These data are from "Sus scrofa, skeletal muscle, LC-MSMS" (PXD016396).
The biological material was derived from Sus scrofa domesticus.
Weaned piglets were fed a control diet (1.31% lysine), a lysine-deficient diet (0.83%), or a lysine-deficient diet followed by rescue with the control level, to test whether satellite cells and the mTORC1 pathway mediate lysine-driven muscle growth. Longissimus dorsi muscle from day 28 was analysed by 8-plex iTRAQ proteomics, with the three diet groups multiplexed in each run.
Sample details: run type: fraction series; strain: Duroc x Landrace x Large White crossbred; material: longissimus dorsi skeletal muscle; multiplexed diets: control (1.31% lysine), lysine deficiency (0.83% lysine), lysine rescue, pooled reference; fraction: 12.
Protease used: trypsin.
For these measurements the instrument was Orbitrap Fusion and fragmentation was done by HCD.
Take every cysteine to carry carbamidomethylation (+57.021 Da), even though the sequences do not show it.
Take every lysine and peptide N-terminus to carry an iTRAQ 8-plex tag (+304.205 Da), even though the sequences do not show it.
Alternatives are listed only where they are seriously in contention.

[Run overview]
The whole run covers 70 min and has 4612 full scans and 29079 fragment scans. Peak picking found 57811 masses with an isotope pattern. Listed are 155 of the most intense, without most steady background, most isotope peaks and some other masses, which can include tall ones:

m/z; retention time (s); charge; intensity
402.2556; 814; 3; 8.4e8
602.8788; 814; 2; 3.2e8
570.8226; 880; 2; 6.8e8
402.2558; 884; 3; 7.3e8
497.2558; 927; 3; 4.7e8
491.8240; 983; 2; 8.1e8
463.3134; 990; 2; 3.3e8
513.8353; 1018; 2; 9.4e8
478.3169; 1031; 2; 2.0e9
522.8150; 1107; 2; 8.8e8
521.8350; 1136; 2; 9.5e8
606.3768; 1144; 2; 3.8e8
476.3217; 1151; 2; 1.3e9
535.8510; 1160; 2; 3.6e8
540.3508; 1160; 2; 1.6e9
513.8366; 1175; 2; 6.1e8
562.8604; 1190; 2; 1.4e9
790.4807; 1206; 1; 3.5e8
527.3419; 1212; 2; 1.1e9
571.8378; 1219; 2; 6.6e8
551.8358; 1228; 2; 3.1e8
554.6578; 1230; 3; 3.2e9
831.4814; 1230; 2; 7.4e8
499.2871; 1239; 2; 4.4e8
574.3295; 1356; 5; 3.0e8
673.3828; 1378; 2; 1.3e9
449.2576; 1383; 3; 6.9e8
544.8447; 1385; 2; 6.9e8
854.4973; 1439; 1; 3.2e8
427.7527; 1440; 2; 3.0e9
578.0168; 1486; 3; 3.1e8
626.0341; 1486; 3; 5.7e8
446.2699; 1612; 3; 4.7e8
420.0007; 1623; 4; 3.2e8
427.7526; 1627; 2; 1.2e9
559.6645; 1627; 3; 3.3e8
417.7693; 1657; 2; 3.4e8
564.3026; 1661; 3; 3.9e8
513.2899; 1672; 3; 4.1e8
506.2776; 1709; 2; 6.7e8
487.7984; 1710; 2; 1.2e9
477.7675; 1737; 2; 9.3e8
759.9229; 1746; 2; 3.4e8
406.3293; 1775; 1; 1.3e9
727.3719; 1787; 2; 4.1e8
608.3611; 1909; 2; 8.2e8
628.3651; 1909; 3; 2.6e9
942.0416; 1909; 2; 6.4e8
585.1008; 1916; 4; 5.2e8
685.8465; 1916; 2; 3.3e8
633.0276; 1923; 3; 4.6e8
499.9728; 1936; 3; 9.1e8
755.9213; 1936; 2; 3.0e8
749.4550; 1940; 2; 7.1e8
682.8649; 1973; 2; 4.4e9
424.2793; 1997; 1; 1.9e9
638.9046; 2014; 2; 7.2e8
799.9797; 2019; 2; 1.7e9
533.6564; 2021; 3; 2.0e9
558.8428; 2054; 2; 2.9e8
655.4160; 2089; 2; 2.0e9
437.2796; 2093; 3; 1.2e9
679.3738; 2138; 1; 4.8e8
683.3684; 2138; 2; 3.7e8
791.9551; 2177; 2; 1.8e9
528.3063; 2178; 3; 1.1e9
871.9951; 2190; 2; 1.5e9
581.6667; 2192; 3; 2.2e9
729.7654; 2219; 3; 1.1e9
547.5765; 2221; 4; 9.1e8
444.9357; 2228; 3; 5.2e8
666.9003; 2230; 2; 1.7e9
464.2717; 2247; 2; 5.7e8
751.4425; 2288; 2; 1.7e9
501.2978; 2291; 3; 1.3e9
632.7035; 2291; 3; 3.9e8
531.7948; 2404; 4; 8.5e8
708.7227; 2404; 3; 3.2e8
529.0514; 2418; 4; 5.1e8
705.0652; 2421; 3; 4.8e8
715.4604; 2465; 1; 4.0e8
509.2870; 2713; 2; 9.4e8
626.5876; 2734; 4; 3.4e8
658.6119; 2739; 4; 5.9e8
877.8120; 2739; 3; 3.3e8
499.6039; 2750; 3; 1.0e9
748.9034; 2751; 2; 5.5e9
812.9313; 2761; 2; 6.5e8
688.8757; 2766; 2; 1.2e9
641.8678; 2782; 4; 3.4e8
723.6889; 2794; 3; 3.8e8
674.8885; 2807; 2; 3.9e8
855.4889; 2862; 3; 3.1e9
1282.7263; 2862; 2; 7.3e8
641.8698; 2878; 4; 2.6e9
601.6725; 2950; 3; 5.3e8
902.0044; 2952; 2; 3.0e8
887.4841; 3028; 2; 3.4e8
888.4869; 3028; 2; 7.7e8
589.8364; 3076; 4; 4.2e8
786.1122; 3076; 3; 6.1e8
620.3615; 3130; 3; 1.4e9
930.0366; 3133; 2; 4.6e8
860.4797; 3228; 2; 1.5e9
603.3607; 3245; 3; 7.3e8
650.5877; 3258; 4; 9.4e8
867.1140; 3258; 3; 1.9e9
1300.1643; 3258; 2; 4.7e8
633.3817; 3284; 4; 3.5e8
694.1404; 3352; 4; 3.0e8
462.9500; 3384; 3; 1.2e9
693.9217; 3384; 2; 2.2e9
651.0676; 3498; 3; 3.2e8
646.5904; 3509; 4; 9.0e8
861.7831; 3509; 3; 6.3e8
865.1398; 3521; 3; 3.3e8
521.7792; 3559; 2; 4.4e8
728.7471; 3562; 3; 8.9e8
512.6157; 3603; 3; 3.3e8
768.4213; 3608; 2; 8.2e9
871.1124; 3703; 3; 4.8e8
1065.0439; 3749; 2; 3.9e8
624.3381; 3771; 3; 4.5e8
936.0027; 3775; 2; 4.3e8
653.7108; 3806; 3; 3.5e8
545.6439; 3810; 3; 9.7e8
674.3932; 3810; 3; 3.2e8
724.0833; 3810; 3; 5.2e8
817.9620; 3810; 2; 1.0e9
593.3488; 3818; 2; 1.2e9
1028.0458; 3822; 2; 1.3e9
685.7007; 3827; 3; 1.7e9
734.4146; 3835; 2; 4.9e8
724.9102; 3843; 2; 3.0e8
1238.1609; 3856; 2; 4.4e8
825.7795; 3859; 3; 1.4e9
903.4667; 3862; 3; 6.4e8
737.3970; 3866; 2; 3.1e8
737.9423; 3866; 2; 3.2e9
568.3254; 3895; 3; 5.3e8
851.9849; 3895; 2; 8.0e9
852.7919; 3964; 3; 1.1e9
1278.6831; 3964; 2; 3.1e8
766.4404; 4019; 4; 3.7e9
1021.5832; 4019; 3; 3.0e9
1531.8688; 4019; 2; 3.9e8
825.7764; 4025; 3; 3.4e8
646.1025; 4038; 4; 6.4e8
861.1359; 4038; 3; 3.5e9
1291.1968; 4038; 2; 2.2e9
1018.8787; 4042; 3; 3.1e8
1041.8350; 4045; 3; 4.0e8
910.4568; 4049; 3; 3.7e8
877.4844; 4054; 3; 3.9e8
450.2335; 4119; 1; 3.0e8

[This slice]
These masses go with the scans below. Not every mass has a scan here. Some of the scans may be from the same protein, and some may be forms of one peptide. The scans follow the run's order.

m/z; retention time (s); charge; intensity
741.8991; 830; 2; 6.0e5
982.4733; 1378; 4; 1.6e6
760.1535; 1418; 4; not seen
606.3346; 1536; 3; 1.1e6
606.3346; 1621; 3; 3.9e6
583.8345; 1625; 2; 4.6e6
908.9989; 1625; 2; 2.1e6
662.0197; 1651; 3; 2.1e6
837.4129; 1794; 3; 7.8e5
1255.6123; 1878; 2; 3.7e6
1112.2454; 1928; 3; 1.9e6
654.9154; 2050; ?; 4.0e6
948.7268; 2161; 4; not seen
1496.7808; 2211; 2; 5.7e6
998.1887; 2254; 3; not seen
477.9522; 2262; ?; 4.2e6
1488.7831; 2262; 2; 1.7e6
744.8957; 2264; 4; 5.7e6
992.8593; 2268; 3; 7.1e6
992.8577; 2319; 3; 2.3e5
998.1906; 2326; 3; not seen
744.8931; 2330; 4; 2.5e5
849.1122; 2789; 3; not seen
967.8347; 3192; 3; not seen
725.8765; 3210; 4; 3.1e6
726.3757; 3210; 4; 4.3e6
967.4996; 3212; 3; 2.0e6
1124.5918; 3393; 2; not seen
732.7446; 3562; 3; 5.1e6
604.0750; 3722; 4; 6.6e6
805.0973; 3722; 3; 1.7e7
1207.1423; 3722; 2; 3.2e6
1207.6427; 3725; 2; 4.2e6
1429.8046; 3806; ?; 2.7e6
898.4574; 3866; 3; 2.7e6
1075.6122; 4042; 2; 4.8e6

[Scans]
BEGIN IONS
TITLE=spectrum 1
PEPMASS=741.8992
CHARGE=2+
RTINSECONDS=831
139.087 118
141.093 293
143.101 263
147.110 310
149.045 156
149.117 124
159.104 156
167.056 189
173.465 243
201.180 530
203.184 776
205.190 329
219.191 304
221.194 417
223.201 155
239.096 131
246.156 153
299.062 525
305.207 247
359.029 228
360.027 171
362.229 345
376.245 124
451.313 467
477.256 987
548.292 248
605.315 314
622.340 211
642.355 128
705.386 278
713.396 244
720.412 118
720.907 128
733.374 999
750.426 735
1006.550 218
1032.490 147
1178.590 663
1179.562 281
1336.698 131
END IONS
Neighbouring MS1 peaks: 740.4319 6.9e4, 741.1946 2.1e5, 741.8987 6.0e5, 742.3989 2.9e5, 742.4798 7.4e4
Sequences that fit:
1) GDAGQP[+15.9949]GEK: moderate
From: Collagen type III alpha 1 chain (COL3A1, A0A8D2BLC3), if the peptide is right
Assigned peaks: 362.229 b1+; 451.313 y1+; 477.256 b2+; 548.292 b3+; 605.315 b4+; 733.374 b5+; 750.426 y4+; 1006.550 y7+; 1032.490 b8+

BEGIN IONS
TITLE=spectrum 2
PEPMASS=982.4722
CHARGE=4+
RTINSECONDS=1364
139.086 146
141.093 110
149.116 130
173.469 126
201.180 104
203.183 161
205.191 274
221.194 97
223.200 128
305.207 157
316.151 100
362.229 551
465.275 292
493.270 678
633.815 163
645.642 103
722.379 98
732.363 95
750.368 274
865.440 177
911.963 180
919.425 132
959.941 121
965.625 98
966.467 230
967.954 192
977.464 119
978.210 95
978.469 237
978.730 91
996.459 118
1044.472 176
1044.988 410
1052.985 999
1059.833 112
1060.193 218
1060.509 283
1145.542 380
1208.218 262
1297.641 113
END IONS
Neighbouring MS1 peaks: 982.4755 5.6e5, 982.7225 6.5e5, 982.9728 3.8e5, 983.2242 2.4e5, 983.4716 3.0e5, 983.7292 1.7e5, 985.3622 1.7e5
Sequences that fit:
1) GMP[+15.9949]GSP[+15.9949]GGPGSDGKP[+15.9949]GPP[+15.9949]GSQGESGRP[+15.9949]GP[+15.9949]PGSP[+15.9949]GPR: weak
From: Collagen type III alpha 1 chain (COL3A1, A0A8D2BLC3), if the peptide is right
Assigned peaks: 362.229 b1+; 465.275 a2+; 493.270 b2+; 633.815 y13++; 645.642 y20+++; 722.379 a5+; 732.363 b5-H2O+; 750.368 b5+; 865.440 y24+++; 911.963 b14++; 919.425 y19++; 966.467 y10+; 967.954 y20++; 977.464 b8+; 978.210 prec-NH3++++; 996.459 y21++; 1044.472 y22-NH3++; 1052.985 y22++; 1059.833 y31+++; 1145.542 y34+++; 1297.641 y24++

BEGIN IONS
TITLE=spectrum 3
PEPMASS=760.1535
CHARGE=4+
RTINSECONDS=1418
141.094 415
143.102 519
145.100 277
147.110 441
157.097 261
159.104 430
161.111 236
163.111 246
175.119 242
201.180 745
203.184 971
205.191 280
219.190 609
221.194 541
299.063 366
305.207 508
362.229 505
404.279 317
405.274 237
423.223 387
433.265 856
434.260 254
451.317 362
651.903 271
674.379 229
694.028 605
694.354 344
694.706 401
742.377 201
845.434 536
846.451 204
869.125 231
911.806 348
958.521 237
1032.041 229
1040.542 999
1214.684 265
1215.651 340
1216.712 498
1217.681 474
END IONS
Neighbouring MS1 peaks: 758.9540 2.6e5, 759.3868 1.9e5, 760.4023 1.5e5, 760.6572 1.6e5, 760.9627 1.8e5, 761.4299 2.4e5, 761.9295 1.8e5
Sequences that fit:
1) GAP[+15.9949]GANGLP[+15.9949]GEKGPAGERGGP[+15.9949]GPAGPR: very weak
From: Collagen type III alpha 1 chain (COL3A1, A0A8D2BLC3), if the peptide is right
Assigned peaks: 175.119 y1+; 362.229 b1+; 405.274 a2+; 433.265 b2+; 674.379 b5+; 694.028 y19+++; 845.434 b7+; 869.125 y25+++; 958.521 b8+; 1032.041 y19-NH3++; 1040.542 y19++

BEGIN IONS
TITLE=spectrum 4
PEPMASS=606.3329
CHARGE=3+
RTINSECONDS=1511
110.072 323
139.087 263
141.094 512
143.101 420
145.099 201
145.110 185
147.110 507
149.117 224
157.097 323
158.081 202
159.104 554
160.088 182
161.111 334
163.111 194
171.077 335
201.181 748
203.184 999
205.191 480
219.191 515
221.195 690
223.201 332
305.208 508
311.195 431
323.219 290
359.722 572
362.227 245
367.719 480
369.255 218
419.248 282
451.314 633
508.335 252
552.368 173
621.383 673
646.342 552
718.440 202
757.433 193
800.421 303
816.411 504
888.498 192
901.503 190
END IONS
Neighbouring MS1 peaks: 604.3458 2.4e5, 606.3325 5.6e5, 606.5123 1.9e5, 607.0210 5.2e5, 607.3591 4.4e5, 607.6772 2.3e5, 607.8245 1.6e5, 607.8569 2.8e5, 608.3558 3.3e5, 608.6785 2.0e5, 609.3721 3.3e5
Sequences that fit:
1) GGP[+15.9949]GGP[+15.9949]GLP[+15.9949]GPP[+15.9949]GK: moderate
From: Collagen type III alpha 1 chain (COL3A1, A0A8D2BLC3), if the peptide is right
Assigned peaks: 311.195 y3++; 359.722 y4++; 362.227 b1+; 419.248 b2+; 451.314 y1+; 508.335 y2+; 621.383 y3+; 646.342 b5+; 718.440 y4+; 816.411 b7+; 888.498 y6+

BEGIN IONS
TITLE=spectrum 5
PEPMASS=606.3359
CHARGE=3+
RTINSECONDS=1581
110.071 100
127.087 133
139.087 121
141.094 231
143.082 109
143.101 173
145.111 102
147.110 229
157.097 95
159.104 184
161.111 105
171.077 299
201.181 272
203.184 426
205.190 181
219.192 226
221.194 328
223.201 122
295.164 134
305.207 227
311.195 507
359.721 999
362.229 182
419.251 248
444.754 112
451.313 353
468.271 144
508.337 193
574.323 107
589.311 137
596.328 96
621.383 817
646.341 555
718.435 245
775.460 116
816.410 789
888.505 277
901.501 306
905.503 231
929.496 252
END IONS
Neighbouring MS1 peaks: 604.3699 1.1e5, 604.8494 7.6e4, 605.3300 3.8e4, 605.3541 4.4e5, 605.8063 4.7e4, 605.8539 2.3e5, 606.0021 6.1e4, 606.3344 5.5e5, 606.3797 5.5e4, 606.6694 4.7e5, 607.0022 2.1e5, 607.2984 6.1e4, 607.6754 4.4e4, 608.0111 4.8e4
Sequences that fit:
1) GGP[+15.9949]GGP[+15.9949]GLP[+15.9949]GPP[+15.9949]GK: moderate
From: Collagen type III alpha 1 chain (COL3A1, A0A8D2BLC3), if the peptide is right
Assigned peaks: 143.082 int. GP[+15.9949]-CO; 171.077 int. GP[+15.9949]; 311.195 y3++; 359.721 y4++; 362.229 b1+; 419.251 b2+; 444.754 y6++; 451.313 y1+; 508.337 y2+; 621.383 y3+; 646.341 b5+; 718.435 y4+; 775.460 y5+; 816.410 b7+; 888.505 y6+; 901.501 a8+; 929.496 b8+

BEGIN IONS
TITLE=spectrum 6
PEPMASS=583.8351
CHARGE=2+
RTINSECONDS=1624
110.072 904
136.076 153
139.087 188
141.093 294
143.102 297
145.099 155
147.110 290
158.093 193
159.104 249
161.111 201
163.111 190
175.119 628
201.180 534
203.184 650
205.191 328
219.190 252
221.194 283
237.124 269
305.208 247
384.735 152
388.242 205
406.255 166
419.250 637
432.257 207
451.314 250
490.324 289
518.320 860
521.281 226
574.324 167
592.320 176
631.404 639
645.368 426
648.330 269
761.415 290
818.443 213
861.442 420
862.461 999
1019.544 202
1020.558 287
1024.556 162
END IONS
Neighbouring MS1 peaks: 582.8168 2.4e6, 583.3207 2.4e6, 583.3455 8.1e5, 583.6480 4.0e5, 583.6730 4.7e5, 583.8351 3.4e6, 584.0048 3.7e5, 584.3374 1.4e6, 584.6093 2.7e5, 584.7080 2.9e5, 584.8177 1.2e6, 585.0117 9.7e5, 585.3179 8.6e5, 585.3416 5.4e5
Sequences that fit:
1) TISETVGR: moderate
From: threonine--tRNA ligase (TARS1, A0A8D1X1G7), if the peptide is right
Assigned peaks: 158.093 y1-NH3+; 175.119 y1+; 406.255 b1+; 432.257 y4+; 648.330 y6+; 761.415 y7+

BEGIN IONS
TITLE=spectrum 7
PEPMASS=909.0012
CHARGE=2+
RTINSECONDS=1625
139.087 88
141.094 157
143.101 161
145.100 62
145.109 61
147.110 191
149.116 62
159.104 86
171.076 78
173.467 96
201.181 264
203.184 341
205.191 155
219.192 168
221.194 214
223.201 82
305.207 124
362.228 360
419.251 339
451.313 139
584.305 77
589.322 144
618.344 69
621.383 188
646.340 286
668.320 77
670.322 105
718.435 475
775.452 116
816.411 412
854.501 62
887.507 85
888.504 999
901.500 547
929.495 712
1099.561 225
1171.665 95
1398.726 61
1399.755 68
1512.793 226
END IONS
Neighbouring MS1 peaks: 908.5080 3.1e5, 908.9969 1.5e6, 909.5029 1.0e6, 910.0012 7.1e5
Sequences that fit:
1) GGP[+15.9949]GGP[+15.9949]GLP[+15.9949]GPP[+15.9949]GK: moderate
From: Collagen type III alpha 1 chain (COL3A1, A0A8D2BLC3), if the peptide is right
Assigned peaks: 171.076 int. GP[+15.9949]; 362.228 b1+; 419.251 b2+; 451.313 y1+; 589.322 b4+; 618.344 a5+; 621.383 y3+; 646.340 b5+; 718.435 y4+; 775.452 y5+; 816.411 b7+; 888.504 y6+; 901.500 a8+; 929.495 b8+; 1099.561 b10+; 1171.665 y9+; 1398.726 y12+

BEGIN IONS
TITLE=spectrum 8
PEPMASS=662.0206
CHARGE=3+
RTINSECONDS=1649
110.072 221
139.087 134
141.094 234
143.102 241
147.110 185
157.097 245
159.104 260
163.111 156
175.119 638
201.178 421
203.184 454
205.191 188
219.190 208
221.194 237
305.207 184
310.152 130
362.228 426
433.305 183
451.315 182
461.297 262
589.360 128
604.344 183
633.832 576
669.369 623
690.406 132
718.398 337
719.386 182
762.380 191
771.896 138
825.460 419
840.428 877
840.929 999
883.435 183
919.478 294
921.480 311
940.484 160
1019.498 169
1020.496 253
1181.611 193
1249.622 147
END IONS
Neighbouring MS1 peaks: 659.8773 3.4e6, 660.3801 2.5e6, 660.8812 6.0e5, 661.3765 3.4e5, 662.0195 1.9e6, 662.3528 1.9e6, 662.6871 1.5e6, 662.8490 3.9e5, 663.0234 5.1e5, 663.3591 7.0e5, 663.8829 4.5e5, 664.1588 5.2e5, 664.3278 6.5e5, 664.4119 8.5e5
Sequences that fit:
1) GVAGEP[+15.9949]GRDGVP[+15.9949]GGPGLR: weak
2) GVAGEP[+15.9949]GRDGVPGGP[+15.9949]GLR: very weak
From: Collagen type III alpha 1 chain (COL3A1, A0A8D2BLC3), if the peptide is right
Assigned peaks for the leading candidate: 157.097 int. GV; 175.119 y1+; 362.228 b1+; 433.305 a2+; 461.297 b2+; 589.360 b4+; 633.832 y13++; 669.369 y7+; 690.406 a5+; 718.398 b5+; 762.380 y16++; 771.896 b14++; 825.460 y9+; 840.428 b16-NH3++; 840.929 b16-NH3++ isotope; 940.484 y10+; 1249.622 y13-NH3+

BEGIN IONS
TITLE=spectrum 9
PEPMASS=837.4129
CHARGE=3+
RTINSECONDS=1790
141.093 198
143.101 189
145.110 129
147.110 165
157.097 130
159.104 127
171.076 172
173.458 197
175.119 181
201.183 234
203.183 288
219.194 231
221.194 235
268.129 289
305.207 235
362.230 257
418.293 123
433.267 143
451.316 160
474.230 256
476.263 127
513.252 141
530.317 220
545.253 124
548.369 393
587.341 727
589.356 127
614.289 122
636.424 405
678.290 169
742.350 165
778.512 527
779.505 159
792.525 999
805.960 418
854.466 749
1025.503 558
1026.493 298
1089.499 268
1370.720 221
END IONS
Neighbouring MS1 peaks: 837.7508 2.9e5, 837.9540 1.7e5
Sequences that fit:
1) GPAGPP[+15.9949]GPP[+15.9949]GAAGTP[+15.9949]GLQGM[+15.9949]P[+15.9949]GER: very weak
From: Collagen type III alpha 1 chain (COL3A1, A0A8D2BLC3), if the peptide is right
Assigned peaks: 175.119 y1+; 268.129 int. GPP[+15.9949]; 362.230 b1+; 474.230 y4+; 513.252 y10-CH4SO++; 530.317 b3+; 545.253 y10++; 587.341 b4+; 614.289 y6-CH4SO+; 678.290 y6+; 742.350 y7-CH4SO+; 854.466 b7+; 1025.503 y10-CH4SO+; 1026.493 y22++; 1089.499 y10+

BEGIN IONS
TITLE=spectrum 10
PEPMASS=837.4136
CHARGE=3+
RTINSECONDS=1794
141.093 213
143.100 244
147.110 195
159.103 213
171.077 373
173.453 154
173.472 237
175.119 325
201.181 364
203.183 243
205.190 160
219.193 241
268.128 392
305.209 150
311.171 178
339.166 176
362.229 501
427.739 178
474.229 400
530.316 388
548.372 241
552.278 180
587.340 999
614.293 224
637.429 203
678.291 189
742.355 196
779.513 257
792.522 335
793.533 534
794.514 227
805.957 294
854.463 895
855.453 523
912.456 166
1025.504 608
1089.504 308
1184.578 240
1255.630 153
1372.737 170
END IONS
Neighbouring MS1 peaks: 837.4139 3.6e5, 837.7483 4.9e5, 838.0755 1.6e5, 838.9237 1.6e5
Sequences that fit:
1) GPAGPP[+15.9949]GPP[+15.9949]GAAGTP[+15.9949]GLQGM[+15.9949]P[+15.9949]GER: very weak
From: Collagen type III alpha 1 chain (COL3A1, A0A8D2BLC3), if the peptide is right
Assigned peaks: 175.119 y1+; 268.128 int. GPP[+15.9949]; 305.209 intact tag; 339.166 int. AGPP[+15.9949]; 362.229 b1+; 474.229 y4+; 530.316 b3+; 587.340 b4+; 678.291 y6+; 854.463 b7+; 912.456 y9-CH4SO+; 1025.504 y10-CH4SO+; 1089.504 y10+

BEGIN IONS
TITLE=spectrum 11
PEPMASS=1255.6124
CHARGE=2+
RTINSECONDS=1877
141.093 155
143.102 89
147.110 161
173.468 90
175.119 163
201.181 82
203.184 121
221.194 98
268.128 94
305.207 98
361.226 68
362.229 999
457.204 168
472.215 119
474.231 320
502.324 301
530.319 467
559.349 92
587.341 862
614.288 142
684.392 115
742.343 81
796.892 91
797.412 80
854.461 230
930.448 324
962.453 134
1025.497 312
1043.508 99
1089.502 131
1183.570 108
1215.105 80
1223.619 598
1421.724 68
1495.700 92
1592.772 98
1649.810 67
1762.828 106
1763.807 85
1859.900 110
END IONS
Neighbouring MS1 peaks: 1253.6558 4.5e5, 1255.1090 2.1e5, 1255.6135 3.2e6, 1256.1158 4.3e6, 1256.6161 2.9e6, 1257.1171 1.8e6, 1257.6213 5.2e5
Sequences that fit:
1) GPAGPP[+15.9949]GPP[+15.9949]GAAGTP[+15.9949]GLQGM[+15.9949]P[+15.9949]GER: very weak
From: Collagen type III alpha 1 chain (COL3A1, A0A8D2BLC3), if the peptide is right
Assigned peaks: 175.119 y1+; 268.128 int. GPP[+15.9949]; 362.229 b1+; 457.204 y4-NH3+; 474.231 y4+; 502.324 a3+; 530.319 b3+; 559.349 a4+; 587.341 b4+; 614.288 y6-CH4SO+; 684.392 b5+; 742.343 y7-CH4SO+; 854.461 b7+; 962.453 y20++; 1025.497 y10-CH4SO+; 1089.502 y10+; 1183.570 y12-CH4SO+; 1421.724 b14+; 1495.700 y16-CH4SO+; 1762.828 y19-CH4SO+

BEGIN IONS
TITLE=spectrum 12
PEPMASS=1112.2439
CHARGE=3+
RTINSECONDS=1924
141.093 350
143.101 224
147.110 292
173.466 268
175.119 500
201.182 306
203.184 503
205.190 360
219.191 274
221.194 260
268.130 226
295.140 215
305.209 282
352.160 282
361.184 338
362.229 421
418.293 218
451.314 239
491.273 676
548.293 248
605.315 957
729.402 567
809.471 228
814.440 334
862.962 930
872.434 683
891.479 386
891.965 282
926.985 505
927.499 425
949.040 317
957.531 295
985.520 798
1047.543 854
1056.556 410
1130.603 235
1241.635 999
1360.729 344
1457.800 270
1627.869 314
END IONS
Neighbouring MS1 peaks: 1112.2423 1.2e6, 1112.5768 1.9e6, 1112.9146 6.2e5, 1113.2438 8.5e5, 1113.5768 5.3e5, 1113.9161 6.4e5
Sequences that fit:
1) GEGGPP[+15.9949]GIAGQPGGTGPP[+15.9949]GPP[+15.9949]GP[+15.9949]QGVKGER: weak
2) GEGGPP[+15.9949]GIAGQPGGTGPP[+15.9949]GP[+15.9949]P[+15.9949]GPQGVKGER: very weak
From: Collagen type III alpha 1 chain (COL3A1, A0A8D2BLC3), if the peptide is right
Assigned peaks for the leading candidate: 175.119 y1+; 268.130 int. GPP[+15.9949]; 305.209 intact tag; 361.184 y3+; 362.229 b1+; 491.273 b2+; 548.293 b3+; 605.315 b4+; 729.402 y11++; 814.440 y13++; 862.962 y14++; 872.434 b7+; 891.479 y15++; 957.531 a8+; 985.520 b8+; 1047.543 y19++; 1056.556 b9+; 1241.635 b11+; 1360.729 y10+; 1457.800 y11+; 1627.869 y13+

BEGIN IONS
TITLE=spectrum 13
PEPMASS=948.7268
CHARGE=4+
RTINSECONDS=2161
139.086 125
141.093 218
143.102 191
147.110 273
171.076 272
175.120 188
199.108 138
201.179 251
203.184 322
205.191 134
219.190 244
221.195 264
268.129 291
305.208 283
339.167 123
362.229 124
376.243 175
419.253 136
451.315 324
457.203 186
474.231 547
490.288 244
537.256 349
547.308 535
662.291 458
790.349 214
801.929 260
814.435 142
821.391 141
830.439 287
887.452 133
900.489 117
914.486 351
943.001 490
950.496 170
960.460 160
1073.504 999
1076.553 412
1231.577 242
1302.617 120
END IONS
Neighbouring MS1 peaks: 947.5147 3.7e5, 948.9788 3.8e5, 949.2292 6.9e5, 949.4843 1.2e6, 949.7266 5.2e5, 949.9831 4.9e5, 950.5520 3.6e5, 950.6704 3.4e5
Sequences that fit:
1) GGAGPP[+15.9949]GPEGGKGP[+15.9949]AGPP[+15.9949]GPP[+15.9949]GAAGTP[+15.9949]GLQGMP[+15.9949]GER: very weak
2) GGAGPP[+15.9949]GP[+15.9949]EGGKGPAGP[+15.9949]PGPP[+15.9949]GAAGTP[+15.9949]GLQGMP[+15.9949]GER: very weak
From: Collagen type III alpha 1 chain (COL3A1, A0A8D2BLC3), if the peptide is right
Assigned peaks for the leading candidate: 171.076 int. P[+15.9949]G; 175.120 y1+; 268.129 int. GPP[+15.9949]; 339.167 int. AGPP[+15.9949]; 362.229 b1+; 419.253 b2+; 457.203 y4-NH3+; 474.231 y4+; 490.288 b3+; 537.256 y10++; 547.308 b4+; 662.291 y6+; 790.349 y7+; 814.435 b7+; 914.486 b15++; 943.001 b16++; 960.460 y9+; 1073.504 y10+; 1076.553 b19++; 1231.577 y12+; 1302.617 y13+

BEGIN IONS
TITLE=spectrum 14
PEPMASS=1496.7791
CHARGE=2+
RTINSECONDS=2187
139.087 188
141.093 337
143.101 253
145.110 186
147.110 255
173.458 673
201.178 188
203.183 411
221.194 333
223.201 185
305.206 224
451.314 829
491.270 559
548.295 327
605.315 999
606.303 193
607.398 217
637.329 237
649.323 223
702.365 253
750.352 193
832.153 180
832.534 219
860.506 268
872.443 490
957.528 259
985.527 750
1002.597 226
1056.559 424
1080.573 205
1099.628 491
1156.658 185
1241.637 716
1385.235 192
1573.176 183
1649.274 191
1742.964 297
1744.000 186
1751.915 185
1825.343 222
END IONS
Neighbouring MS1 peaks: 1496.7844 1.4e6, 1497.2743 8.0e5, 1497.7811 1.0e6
Sequences that fit:
1) GEGGPP[+15.9949]GIAGQP[+15.9949]GGTGPP[+15.9949]GPP[+15.9949]GPQGVK: weak
From: Collagen type III alpha 1 chain (COL3A1, A0A8D2BLC3), if the peptide is right
Assigned peaks: 451.314 y1+; 491.270 b2+; 548.295 b3+; 605.315 b4+; 607.398 y3+; 702.365 b5+; 832.534 y5+; 872.443 b7+; 957.528 a8+; 985.527 b8+; 1002.597 y7+; 1056.559 b9+; 1080.573 y21-H2O++; 1099.628 y8+; 1156.658 y9+; 1241.637 b11+; 1751.915 y16+

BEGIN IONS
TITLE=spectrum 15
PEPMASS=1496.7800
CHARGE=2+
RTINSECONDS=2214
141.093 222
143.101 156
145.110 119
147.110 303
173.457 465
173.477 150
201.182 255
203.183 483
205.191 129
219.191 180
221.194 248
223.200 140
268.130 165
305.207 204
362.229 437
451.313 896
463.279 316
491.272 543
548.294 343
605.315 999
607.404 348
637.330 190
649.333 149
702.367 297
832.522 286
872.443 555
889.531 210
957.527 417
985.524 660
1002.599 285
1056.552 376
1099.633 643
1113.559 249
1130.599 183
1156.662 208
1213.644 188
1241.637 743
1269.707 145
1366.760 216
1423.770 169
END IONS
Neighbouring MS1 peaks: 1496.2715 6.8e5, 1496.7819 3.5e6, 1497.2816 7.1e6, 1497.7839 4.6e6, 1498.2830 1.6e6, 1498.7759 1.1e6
Sequences that fit:
1) GEGGPP[+15.9949]GIAGQP[+15.9949]GGTGPP[+15.9949]GPP[+15.9949]GPQGVK: moderate
From: Collagen type III alpha 1 chain (COL3A1, A0A8D2BLC3), if the peptide is right
Assigned peaks: 268.130 int. GPP[+15.9949]; 362.229 b1+; 451.313 y1+; 463.279 a2+; 491.272 b2+; 548.294 b3+; 605.315 b4+; 607.404 y3+; 702.367 b5+; 832.522 y5+; 872.443 b7+; 889.531 y6+; 957.527 a8+; 985.524 b8+; 1002.599 y7+; 1056.552 b9+; 1099.633 y8+; 1113.559 b10+; 1156.662 y9+; 1213.644 a11+; 1241.637 b11+; 1269.707 y10+; 1366.760 y11+; 1423.770 y12+

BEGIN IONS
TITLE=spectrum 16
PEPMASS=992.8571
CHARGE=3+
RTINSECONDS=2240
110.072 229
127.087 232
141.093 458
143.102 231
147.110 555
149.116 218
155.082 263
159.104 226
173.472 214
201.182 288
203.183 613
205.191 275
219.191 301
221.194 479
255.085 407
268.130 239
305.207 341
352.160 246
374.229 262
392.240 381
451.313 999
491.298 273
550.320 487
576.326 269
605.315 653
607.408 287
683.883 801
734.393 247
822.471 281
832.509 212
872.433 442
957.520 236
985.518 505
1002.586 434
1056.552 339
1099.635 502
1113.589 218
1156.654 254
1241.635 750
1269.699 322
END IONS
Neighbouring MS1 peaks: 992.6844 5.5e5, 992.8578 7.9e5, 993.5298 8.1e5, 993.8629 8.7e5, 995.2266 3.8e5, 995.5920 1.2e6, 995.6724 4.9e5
Sequences that fit:
1) GEGGPP[+15.9949]GIAGQPGGTGPP[+15.9949]GPP[+15.9949]GPQGVK: moderate
From: Collagen type III alpha 1 chain (COL3A1, A0A8D2BLC3), if the peptide is right
Assigned peaks: 127.087 int. GP-CO; 155.082 int. GP; 451.313 y1+; 550.320 y8++; 605.315 b4+; 607.408 y3+; 683.883 y11++; 832.509 y5+; 872.433 b7+; 957.520 a8+; 985.518 b8+; 1002.586 y7+; 1056.552 b9+; 1099.635 y8+; 1113.589 b10+; 1156.654 y9+; 1241.635 b11+; 1269.699 y10+

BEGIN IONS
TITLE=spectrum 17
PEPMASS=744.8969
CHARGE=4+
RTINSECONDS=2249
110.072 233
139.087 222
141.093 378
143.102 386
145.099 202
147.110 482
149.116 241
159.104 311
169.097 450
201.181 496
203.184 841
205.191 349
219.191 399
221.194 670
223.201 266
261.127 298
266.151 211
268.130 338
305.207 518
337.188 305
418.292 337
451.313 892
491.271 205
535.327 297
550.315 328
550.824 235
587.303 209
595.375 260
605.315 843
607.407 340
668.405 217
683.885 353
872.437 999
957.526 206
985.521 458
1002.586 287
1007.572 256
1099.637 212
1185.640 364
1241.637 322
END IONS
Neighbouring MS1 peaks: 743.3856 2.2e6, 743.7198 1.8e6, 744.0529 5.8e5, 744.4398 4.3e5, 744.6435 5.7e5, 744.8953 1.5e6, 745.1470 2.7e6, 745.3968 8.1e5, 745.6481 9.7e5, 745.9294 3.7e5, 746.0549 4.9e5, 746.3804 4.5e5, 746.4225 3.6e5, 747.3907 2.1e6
Sequences that fit:
1) GEGGPP[+15.9949]GIAGQPGGTGPP[+15.9949]GPP[+15.9949]GPQGVK: very weak
2) GEGGPP[+15.9949]GIAGQP[+15.9949]GGTGPPGPP[+15.9949]GPQGVK: very weak
From: Collagen type III alpha 1 chain (COL3A1, A0A8D2BLC3), if the peptide is right
Assigned peaks for the leading candidate: 268.130 int. GPP[+15.9949]; 451.313 y1+; 491.271 b2+; 550.315 y8++; 587.303 b4-H2O+; 605.315 b4+; 607.407 y3+; 683.885 y11++; 872.437 b7+; 957.526 a8+; 985.521 b8+; 1002.586 y7+; 1099.637 y8+; 1241.637 b11+

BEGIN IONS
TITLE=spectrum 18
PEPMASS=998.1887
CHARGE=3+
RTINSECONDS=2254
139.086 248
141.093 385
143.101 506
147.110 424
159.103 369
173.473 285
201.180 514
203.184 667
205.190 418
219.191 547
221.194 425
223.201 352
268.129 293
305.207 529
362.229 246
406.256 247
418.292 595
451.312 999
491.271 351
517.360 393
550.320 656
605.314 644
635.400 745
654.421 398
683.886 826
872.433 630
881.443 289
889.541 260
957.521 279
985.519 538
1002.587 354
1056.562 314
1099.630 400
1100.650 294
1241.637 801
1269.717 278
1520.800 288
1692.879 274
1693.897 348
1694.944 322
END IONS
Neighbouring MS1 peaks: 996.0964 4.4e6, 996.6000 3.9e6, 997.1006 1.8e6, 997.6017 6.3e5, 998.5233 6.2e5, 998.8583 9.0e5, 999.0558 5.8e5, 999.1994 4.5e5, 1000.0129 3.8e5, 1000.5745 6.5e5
Sequences that fit:
1) GEGGPP[+15.9949]GIAGQP[+15.9949]GGTGPP[+15.9949]GPP[+15.9949]GPQGVK: moderate
From: Collagen type III alpha 1 chain (COL3A1, A0A8D2BLC3), if the peptide is right
Assigned peaks: 268.129 int. GPP[+15.9949]; 362.229 b1+; 451.312 y1+; 491.271 b2+; 550.320 y8++; 605.314 b4+; 683.886 y11++; 872.433 b7+; 889.541 y6+; 957.521 a8+; 985.519 b8+; 1002.587 y7+; 1056.562 b9+; 1099.630 y8+; 1241.637 b11+; 1269.717 y10+

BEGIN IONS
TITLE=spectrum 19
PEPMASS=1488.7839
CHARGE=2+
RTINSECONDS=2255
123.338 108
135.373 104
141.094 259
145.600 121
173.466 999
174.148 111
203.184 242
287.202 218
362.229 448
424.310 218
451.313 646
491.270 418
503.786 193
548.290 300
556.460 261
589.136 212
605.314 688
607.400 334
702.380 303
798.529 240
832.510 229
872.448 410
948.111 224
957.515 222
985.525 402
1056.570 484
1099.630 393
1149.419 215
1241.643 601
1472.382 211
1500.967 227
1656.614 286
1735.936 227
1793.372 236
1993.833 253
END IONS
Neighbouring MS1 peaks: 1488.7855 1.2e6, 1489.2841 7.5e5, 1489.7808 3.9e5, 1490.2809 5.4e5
Sequences that fit:
1) GEGGPP[+15.9949]GIAGQP[+15.9949]GGTGPPGPP[+15.9949]GPQGVK: very weak
2) GEGGPP[+15.9949]GIAGQPGGTGPP[+15.9949]GPP[+15.9949]GPQGVK: very weak
From: Collagen type III alpha 1 chain (COL3A1, A0A8D2BLC3), if the peptide is right
Assigned peaks for the leading candidate: 362.229 b1+; 451.313 y1+; 491.270 b2+; 548.290 b3+; 605.314 b4+; 607.400 y3+; 702.380 b5+; 832.510 y5+; 872.448 b7+; 957.515 a8+; 985.525 b8+; 1056.570 b9+; 1099.630 y8+; 1241.643 b11+; 1735.936 y16+

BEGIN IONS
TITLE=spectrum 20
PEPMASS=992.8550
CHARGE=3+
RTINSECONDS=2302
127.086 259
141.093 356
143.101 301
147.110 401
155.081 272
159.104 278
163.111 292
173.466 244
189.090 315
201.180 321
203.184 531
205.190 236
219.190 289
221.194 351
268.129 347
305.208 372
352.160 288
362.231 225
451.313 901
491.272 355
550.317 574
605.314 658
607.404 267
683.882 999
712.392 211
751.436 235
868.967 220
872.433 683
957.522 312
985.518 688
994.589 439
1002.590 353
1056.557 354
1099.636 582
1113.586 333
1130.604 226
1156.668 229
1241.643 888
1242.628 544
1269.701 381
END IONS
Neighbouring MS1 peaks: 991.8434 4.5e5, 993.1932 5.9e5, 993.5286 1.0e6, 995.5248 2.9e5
Sequences that fit:
1) GEGGPP[+15.9949]GIAGQPGGTGPP[+15.9949]GPP[+15.9949]GPQGVK: moderate
From: Collagen type III alpha 1 chain (COL3A1, A0A8D2BLC3), if the peptide is right
Assigned peaks: 127.086 int. GP-CO; 155.081 int. GP; 268.129 int. GPP[+15.9949]; 362.231 b1+; 451.313 y1+; 491.272 b2+; 550.317 y8++; 605.314 b4+; 607.404 y3+; 683.882 y11++; 712.392 y12++; 872.433 b7+; 957.522 a8+; 985.518 b8+; 1002.590 y7+; 1056.557 b9+; 1099.636 y8+; 1113.586 b10+; 1156.668 y9+; 1241.643 b11+; 1269.701 y10+

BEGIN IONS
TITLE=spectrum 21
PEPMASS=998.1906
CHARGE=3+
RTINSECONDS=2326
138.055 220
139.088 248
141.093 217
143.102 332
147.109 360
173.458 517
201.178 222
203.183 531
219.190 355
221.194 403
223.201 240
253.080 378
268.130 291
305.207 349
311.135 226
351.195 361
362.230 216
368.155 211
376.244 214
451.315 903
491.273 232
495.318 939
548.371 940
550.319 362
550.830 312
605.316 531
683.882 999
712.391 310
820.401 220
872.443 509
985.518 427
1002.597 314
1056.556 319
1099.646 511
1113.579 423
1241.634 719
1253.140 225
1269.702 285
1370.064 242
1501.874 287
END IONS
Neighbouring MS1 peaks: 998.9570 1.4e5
Sequences that fit:
1) GEGGPP[+15.9949]GIAGQP[+15.9949]GGTGPP[+15.9949]GPP[+15.9949]GPQGVK: moderate
From: Collagen type III alpha 1 chain (COL3A1, A0A8D2BLC3), if the peptide is right
Assigned peaks: 268.130 int. GPP[+15.9949]; 362.230 b1+; 451.315 y1+; 491.273 b2+; 550.319 y8++; 605.316 b4+; 683.882 y11++; 712.391 y12++; 872.443 b7+; 985.518 b8+; 1056.556 b9+; 1113.579 b10+; 1241.634 b11+; 1269.702 y10+

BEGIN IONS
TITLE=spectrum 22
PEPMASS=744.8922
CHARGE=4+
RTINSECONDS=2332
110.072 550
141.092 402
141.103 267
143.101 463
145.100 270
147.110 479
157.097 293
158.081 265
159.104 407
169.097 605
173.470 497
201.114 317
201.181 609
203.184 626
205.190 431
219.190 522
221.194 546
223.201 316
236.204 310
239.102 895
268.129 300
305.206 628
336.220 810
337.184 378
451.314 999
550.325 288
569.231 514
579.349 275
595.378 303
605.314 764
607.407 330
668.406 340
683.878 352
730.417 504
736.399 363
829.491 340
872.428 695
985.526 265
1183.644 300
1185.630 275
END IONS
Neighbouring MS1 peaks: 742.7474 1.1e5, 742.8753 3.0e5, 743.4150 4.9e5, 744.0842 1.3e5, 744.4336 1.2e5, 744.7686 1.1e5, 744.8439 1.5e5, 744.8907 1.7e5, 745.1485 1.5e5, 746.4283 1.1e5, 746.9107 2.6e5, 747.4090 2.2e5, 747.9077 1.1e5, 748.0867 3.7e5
Sequences that fit: none found

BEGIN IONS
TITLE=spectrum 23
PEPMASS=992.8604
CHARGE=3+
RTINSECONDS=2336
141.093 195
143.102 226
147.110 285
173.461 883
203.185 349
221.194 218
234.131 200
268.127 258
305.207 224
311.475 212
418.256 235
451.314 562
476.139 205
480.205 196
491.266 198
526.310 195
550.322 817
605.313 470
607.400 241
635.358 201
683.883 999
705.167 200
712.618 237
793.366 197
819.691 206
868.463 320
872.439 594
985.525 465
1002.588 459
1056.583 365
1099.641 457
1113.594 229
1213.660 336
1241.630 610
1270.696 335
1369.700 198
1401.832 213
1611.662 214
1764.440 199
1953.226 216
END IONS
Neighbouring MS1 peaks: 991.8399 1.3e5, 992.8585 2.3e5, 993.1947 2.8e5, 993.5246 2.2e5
Sequences that fit:
1) GEGGPP[+15.9949]GIAGQPGGTGPP[+15.9949]GPP[+15.9949]GPQGVK: very weak
From: Collagen type III alpha 1 chain (COL3A1, A0A8D2BLC3), if the peptide is right
Assigned peaks: 268.127 int. GPP[+15.9949]; 451.314 y1+; 550.322 y8++; 605.313 b4+; 607.400 y3+; 635.358 y10++; 683.883 y11++; 868.463 y16++; 872.439 b7+; 985.525 b8+; 1002.588 y7+; 1099.641 y8+; 1113.594 b10+; 1241.630 b11+

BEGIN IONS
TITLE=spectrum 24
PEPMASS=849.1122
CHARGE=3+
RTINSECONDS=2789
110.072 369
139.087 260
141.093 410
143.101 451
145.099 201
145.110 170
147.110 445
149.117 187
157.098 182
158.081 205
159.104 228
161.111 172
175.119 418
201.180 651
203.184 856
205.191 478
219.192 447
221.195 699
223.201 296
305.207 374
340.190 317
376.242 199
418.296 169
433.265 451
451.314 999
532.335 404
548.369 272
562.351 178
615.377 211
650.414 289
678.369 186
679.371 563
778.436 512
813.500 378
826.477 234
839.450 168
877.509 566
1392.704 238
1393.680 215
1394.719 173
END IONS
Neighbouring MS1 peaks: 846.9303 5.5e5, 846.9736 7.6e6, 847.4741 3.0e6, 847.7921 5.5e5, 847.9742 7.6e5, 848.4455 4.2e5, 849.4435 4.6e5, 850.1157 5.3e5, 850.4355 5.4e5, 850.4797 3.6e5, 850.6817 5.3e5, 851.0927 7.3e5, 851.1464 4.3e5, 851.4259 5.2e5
Sequences that fit:
1) QVM[+15.9949]VVPVGPTCDEYAQK: strong
From: threonine--tRNA ligase (TARS1, A0A8D1X1G7)
Assigned peaks: 433.265 b1+; 451.314 y1+; 532.335 b2+; 562.351 y2-NH3+; 650.414 y3+; 679.371 b3+; 778.436 b4+; 877.509 b5+

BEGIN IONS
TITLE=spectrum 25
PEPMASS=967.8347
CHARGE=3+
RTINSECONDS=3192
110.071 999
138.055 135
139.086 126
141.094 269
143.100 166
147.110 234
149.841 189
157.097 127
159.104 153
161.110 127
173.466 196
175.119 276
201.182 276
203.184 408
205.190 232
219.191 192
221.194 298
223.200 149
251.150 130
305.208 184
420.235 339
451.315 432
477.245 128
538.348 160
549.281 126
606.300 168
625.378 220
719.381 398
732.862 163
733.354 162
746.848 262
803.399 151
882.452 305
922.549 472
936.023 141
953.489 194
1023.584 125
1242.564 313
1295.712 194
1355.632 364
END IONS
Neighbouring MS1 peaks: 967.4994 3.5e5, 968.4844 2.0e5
Sequences that fit:
1) DEGIYACELHLSGQTPSISSK selected as M+1: very strong
From: Thy-1 membrane glycoprotein (THY1, A0A287B2P9)
Assigned peaks: 110.071 immonium H; 251.150 int. LH; 305.208 intact tag; 420.235 b1+; 451.315 y1+; 538.348 y2+; 549.281 b2+; 606.300 b3+; 625.378 y3+; 719.381 b4+; 746.848 b10++; 803.399 b11++; 882.452 b5+; 922.549 y6+; 953.489 b6+; 1023.584 y7+; 1242.564 b8+; 1295.712 y10+; 1355.632 b9+

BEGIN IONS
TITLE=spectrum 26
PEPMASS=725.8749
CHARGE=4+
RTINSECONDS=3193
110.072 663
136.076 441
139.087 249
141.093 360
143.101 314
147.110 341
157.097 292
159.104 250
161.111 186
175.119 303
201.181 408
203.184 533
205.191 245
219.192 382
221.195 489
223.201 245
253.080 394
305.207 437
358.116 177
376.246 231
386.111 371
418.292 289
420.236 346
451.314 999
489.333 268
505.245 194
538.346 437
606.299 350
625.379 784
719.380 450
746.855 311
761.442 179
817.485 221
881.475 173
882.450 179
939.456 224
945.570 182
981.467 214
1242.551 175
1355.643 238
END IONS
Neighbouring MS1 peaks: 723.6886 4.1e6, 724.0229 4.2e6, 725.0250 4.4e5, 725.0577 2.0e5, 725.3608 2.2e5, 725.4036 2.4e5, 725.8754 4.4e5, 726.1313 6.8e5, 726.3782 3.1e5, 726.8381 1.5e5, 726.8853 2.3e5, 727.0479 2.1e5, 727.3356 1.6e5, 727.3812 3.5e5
Sequences that fit:
1) DEGIYACELHLSGQTPSISSK: very strong
From: Thy-1 membrane glycoprotein (THY1, A0A287B2P9)
Assigned peaks: 110.072 immonium H; 136.076 immonium Y; 420.236 b1+; 451.314 y1+; 538.346 y2+; 606.299 b3+; 625.379 y3+; 719.380 b4+; 746.855 b10++; 882.450 b5+; 939.456 b14++; 981.467 b15-NH3++; 1242.551 b8+; 1355.643 b9+

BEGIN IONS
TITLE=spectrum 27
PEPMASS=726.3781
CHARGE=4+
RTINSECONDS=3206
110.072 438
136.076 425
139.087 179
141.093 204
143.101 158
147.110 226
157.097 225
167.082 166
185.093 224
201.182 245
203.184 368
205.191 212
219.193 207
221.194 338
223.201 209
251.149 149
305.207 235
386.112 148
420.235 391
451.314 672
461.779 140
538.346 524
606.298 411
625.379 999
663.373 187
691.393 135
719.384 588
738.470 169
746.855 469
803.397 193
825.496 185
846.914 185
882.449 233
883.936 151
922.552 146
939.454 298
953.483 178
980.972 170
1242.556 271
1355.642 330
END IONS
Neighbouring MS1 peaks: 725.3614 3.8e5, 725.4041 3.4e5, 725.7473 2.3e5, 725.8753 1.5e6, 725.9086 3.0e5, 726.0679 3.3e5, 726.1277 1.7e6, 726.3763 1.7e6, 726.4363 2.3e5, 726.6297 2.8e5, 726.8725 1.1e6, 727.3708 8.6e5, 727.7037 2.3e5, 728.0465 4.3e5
Sequences that fit:
1) DEGIYACELHLSGQTPSISSK selected as M+2: very strong
From: Thy-1 membrane glycoprotein (THY1, A0A287B2P9)
Assigned peaks: 110.072 immonium H; 136.076 immonium Y; 157.097 int. PS-CO; 167.082 int. PS-H2O; 185.093 int. PS; 251.149 int. LH; 420.235 b1+; 451.314 y1+; 461.779 y6++; 538.346 y2+; 606.298 b3+; 625.379 y3+; 691.393 a4+; 719.384 b4+; 738.470 y4+; 746.855 b10++; 803.397 b11++; 825.496 y5+; 846.914 b12++; 882.449 b5+; 922.552 y6+; 939.454 b14++; 953.483 b6+; 980.972 b15-H2O++; 1242.556 b8+; 1355.642 b9+

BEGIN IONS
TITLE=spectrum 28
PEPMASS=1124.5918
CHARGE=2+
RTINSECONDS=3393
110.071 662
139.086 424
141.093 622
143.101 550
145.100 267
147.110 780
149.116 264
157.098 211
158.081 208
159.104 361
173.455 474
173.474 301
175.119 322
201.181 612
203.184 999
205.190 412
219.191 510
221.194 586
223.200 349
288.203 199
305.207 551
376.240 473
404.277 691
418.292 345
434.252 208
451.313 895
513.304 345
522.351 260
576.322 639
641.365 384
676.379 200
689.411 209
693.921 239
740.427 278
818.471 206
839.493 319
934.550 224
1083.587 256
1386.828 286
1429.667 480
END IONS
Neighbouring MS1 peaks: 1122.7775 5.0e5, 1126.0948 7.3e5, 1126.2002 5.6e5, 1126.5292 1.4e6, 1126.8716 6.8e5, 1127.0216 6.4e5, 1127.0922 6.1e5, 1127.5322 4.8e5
Sequences that fit:
1) AHQVVEDGYEFFAK: very strong
From: Serine/threonine-protein phosphatase PP1-beta catalytic subunit (PPP1CB, P61292)
Assigned peaks: 110.071 immonium H; 305.207 intact tag; 451.313 y1+; 513.304 b2+; 522.351 y2+; 641.365 b3+; 740.427 b4+; 839.493 b5+

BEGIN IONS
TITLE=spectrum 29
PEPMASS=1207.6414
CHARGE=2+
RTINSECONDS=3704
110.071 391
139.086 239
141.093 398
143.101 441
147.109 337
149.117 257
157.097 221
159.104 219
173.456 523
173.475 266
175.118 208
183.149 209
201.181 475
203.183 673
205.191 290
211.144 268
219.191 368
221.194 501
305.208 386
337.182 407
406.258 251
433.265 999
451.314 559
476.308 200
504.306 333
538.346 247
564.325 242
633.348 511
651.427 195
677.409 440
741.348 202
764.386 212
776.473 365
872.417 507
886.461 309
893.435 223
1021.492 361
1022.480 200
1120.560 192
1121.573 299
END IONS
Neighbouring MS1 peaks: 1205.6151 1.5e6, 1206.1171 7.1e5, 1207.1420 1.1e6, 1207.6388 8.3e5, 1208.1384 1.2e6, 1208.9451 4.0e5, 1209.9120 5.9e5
Sequences that fit:
1) QAEMEGAVQSIQGELSK selected as M+1: strong
From: Caveolae associated protein 1 (A0A8D1CV09)
Assigned peaks: 305.208 intact tag; 433.265 b1+; 451.314 y1+; 476.308 a2+; 504.306 b2+; 538.346 y2+; 633.348 b3+; 651.427 y3+; 764.386 b4+; 893.435 b5+; 1021.492 b7+; 1120.560 b8+; 1121.573 b8+ isotope

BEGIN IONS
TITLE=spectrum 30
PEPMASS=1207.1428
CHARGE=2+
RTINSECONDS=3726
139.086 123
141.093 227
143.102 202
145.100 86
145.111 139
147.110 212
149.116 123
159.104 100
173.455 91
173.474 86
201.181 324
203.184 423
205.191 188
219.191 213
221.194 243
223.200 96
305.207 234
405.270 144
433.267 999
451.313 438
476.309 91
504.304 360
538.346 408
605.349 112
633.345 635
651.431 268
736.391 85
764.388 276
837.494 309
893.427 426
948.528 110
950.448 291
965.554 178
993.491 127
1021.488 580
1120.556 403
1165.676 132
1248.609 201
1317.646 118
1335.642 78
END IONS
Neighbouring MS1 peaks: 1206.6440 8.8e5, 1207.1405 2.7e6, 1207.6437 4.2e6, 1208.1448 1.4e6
Sequences that fit:
1) QAEMEGAVQSIQGELSK: very strong
From: Caveolae associated protein 1 (A0A8D1CV09)
Assigned peaks: 405.270 a1+; 433.267 b1+; 451.313 y1+; 476.309 a2+; 504.304 b2+; 538.346 y2+; 605.349 a3+; 633.345 b3+; 651.431 y3+; 736.391 a4+; 764.388 b4+; 837.494 y5+; 893.427 b5+; 948.528 y6-NH3+; 950.448 b6+; 965.554 y6+; 993.491 a7+; 1021.488 b7+; 1120.556 b8+; 1165.676 y8+; 1248.609 b9+; 1317.646 b10-H2O+; 1335.642 b10+

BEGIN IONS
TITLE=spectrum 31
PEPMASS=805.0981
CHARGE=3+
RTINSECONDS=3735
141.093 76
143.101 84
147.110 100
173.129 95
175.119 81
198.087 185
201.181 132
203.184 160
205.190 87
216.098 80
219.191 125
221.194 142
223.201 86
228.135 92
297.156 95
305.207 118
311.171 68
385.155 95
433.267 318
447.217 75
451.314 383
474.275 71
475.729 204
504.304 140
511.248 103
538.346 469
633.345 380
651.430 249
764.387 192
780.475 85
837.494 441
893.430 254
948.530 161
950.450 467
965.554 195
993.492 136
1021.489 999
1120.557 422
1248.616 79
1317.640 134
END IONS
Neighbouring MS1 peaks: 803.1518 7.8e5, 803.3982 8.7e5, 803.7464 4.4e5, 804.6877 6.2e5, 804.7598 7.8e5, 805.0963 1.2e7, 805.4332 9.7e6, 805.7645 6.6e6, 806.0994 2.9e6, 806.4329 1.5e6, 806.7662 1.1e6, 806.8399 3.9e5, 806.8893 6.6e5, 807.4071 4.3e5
The same neutral mass as scan 30, at another charge and at about the same time. Recurring here: scan 30's b7+, b8+, b9+, y1+, y2+, y3+, y5+ and y6+.
Sequences that fit:
1) QAEMEGAVQSIQGELSK: very strong
From: Caveolae associated protein 1 (A0A8D1CV09)
Assigned peaks: 198.087 int. QS-H2O; 216.098 int. QS; 228.135 int. VQ; 433.267 b1+; 451.314 y1+; 474.275 y6-H2O++; 504.304 b2+; 538.346 y2+; 633.345 b3+; 651.430 y3+; 764.387 b4+; 780.475 y4+; 837.494 y5+; 893.430 b5+; 948.530 y6-NH3+; 950.450 b6+; 965.554 y6+; 993.492 a7+; 1021.489 b7+; 1120.557 b8+; 1248.616 b9+; 1317.640 b10-H2O+

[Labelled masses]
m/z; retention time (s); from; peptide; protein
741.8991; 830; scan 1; GDAGQP[+15.9949]GEK (uncertain); COL3A1, if the peptide is right
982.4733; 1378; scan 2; GMP[+15.9949]GSP[+15.9949]GGPGSDGKP[+15.9949]GPP[+15.9949]GSQGESGRP[+15.9949]GP[+15.9949]PGSP[+15.9949]GPR (only a guess); COL3A1, if the peptide is right
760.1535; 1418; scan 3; GAP[+15.9949]GANGLP[+15.9949]GEKGPAGERGGP[+15.9949]GPAGPR (only a guess); COL3A1, if the peptide is right
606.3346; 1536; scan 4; GGP[+15.9949]GGP[+15.9949]GLP[+15.9949]GPP[+15.9949]GK (uncertain); COL3A1, if the peptide is right
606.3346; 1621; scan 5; GGP[+15.9949]GGP[+15.9949]GLP[+15.9949]GPP[+15.9949]GK (uncertain); COL3A1, if the peptide is right
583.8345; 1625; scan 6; TISETVGR (uncertain); TARS1, if the peptide is right
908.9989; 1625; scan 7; GGP[+15.9949]GGP[+15.9949]GLP[+15.9949]GPP[+15.9949]GK (uncertain); COL3A1, if the peptide is right
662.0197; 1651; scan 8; GVAGEP[+15.9949]GRDGVP[+15.9949]GGPGLR (uncertain); COL3A1, if the peptide is right
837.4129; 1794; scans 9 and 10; GPAGPP[+15.9949]GPP[+15.9949]GAAGTP[+15.9949]GLQGM[+15.9949]P[+15.9949]GER (only a guess); COL3A1, if the peptide is right
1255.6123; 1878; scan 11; GPAGPP[+15.9949]GPP[+15.9949]GAAGTP[+15.9949]GLQGM[+15.9949]P[+15.9949]GER (only a guess); COL3A1, if the peptide is right
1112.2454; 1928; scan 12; GEGGPP[+15.9949]GIAGQPGGTGPP[+15.9949]GPP[+15.9949]GP[+15.9949]QGVKGER (uncertain); COL3A1, if the peptide is right
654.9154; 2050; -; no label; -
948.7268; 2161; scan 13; GGAGPP[+15.9949]GPEGGKGP[+15.9949]AGPP[+15.9949]GPP[+15.9949]GAAGTP[+15.9949]GLQGMP[+15.9949]GER (only a guess); COL3A1, if the peptide is right
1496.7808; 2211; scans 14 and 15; GEGGPP[+15.9949]GIAGQP[+15.9949]GGTGPP[+15.9949]GPP[+15.9949]GPQGVK (uncertain); COL3A1, if the peptide is right
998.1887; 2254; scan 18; GEGGPP[+15.9949]GIAGQP[+15.9949]GGTGPP[+15.9949]GPP[+15.9949]GPQGVK (uncertain); COL3A1, if the peptide is right
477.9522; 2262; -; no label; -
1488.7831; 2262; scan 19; GEGGPP[+15.9949]GIAGQP[+15.9949]GGTGPPGPP[+15.9949]GPQGVK (only a guess); COL3A1, if the peptide is right
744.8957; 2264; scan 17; GEGGPP[+15.9949]GIAGQPGGTGPP[+15.9949]GPP[+15.9949]GPQGVK (only a guess); COL3A1, if the peptide is right
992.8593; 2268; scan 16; GEGGPP[+15.9949]GIAGQPGGTGPP[+15.9949]GPP[+15.9949]GPQGVK (uncertain); COL3A1, if the peptide is right
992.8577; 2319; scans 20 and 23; GEGGPP[+15.9949]GIAGQPGGTGPP[+15.9949]GPP[+15.9949]GPQGVK (uncertain); COL3A1, if the peptide is right
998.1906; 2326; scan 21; GEGGPP[+15.9949]GIAGQP[+15.9949]GGTGPP[+15.9949]GPP[+15.9949]GPQGVK (uncertain); COL3A1, if the peptide is right
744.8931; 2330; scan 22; no label; -
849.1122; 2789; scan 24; QVM[+15.9949]VVPVGPTCDEYAQK; TARS1
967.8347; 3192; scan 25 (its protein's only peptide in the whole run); DEGIYACELHLSGQTPSISSK selected as M+1; THY1 (rests on one peptide)
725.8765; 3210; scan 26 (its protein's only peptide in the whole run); DEGIYACELHLSGQTPSISSK; THY1 (rests on one peptide)
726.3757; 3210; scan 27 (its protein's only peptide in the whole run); DEGIYACELHLSGQTPSISSK selected as M+2; THY1 (rests on one peptide)
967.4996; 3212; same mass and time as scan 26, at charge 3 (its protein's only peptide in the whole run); DEGIYACELHLSGQTPSISSK; THY1 (rests on one peptide)
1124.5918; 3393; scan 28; AHQVVEDGYEFFAK; PPP1CB
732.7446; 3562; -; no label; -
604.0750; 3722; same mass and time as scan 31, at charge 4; QAEMEGAVQSIQGELSK; Caveolae associated protein 1 (A0A8D1CV09)
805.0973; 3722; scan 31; QAEMEGAVQSIQGELSK; Caveolae associated protein 1 (A0A8D1CV09)
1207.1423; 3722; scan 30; QAEMEGAVQSIQGELSK; Caveolae associated protein 1 (A0A8D1CV09)
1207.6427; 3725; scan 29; QAEMEGAVQSIQGELSK selected as M+1; Caveolae associated protein 1 (A0A8D1CV09)
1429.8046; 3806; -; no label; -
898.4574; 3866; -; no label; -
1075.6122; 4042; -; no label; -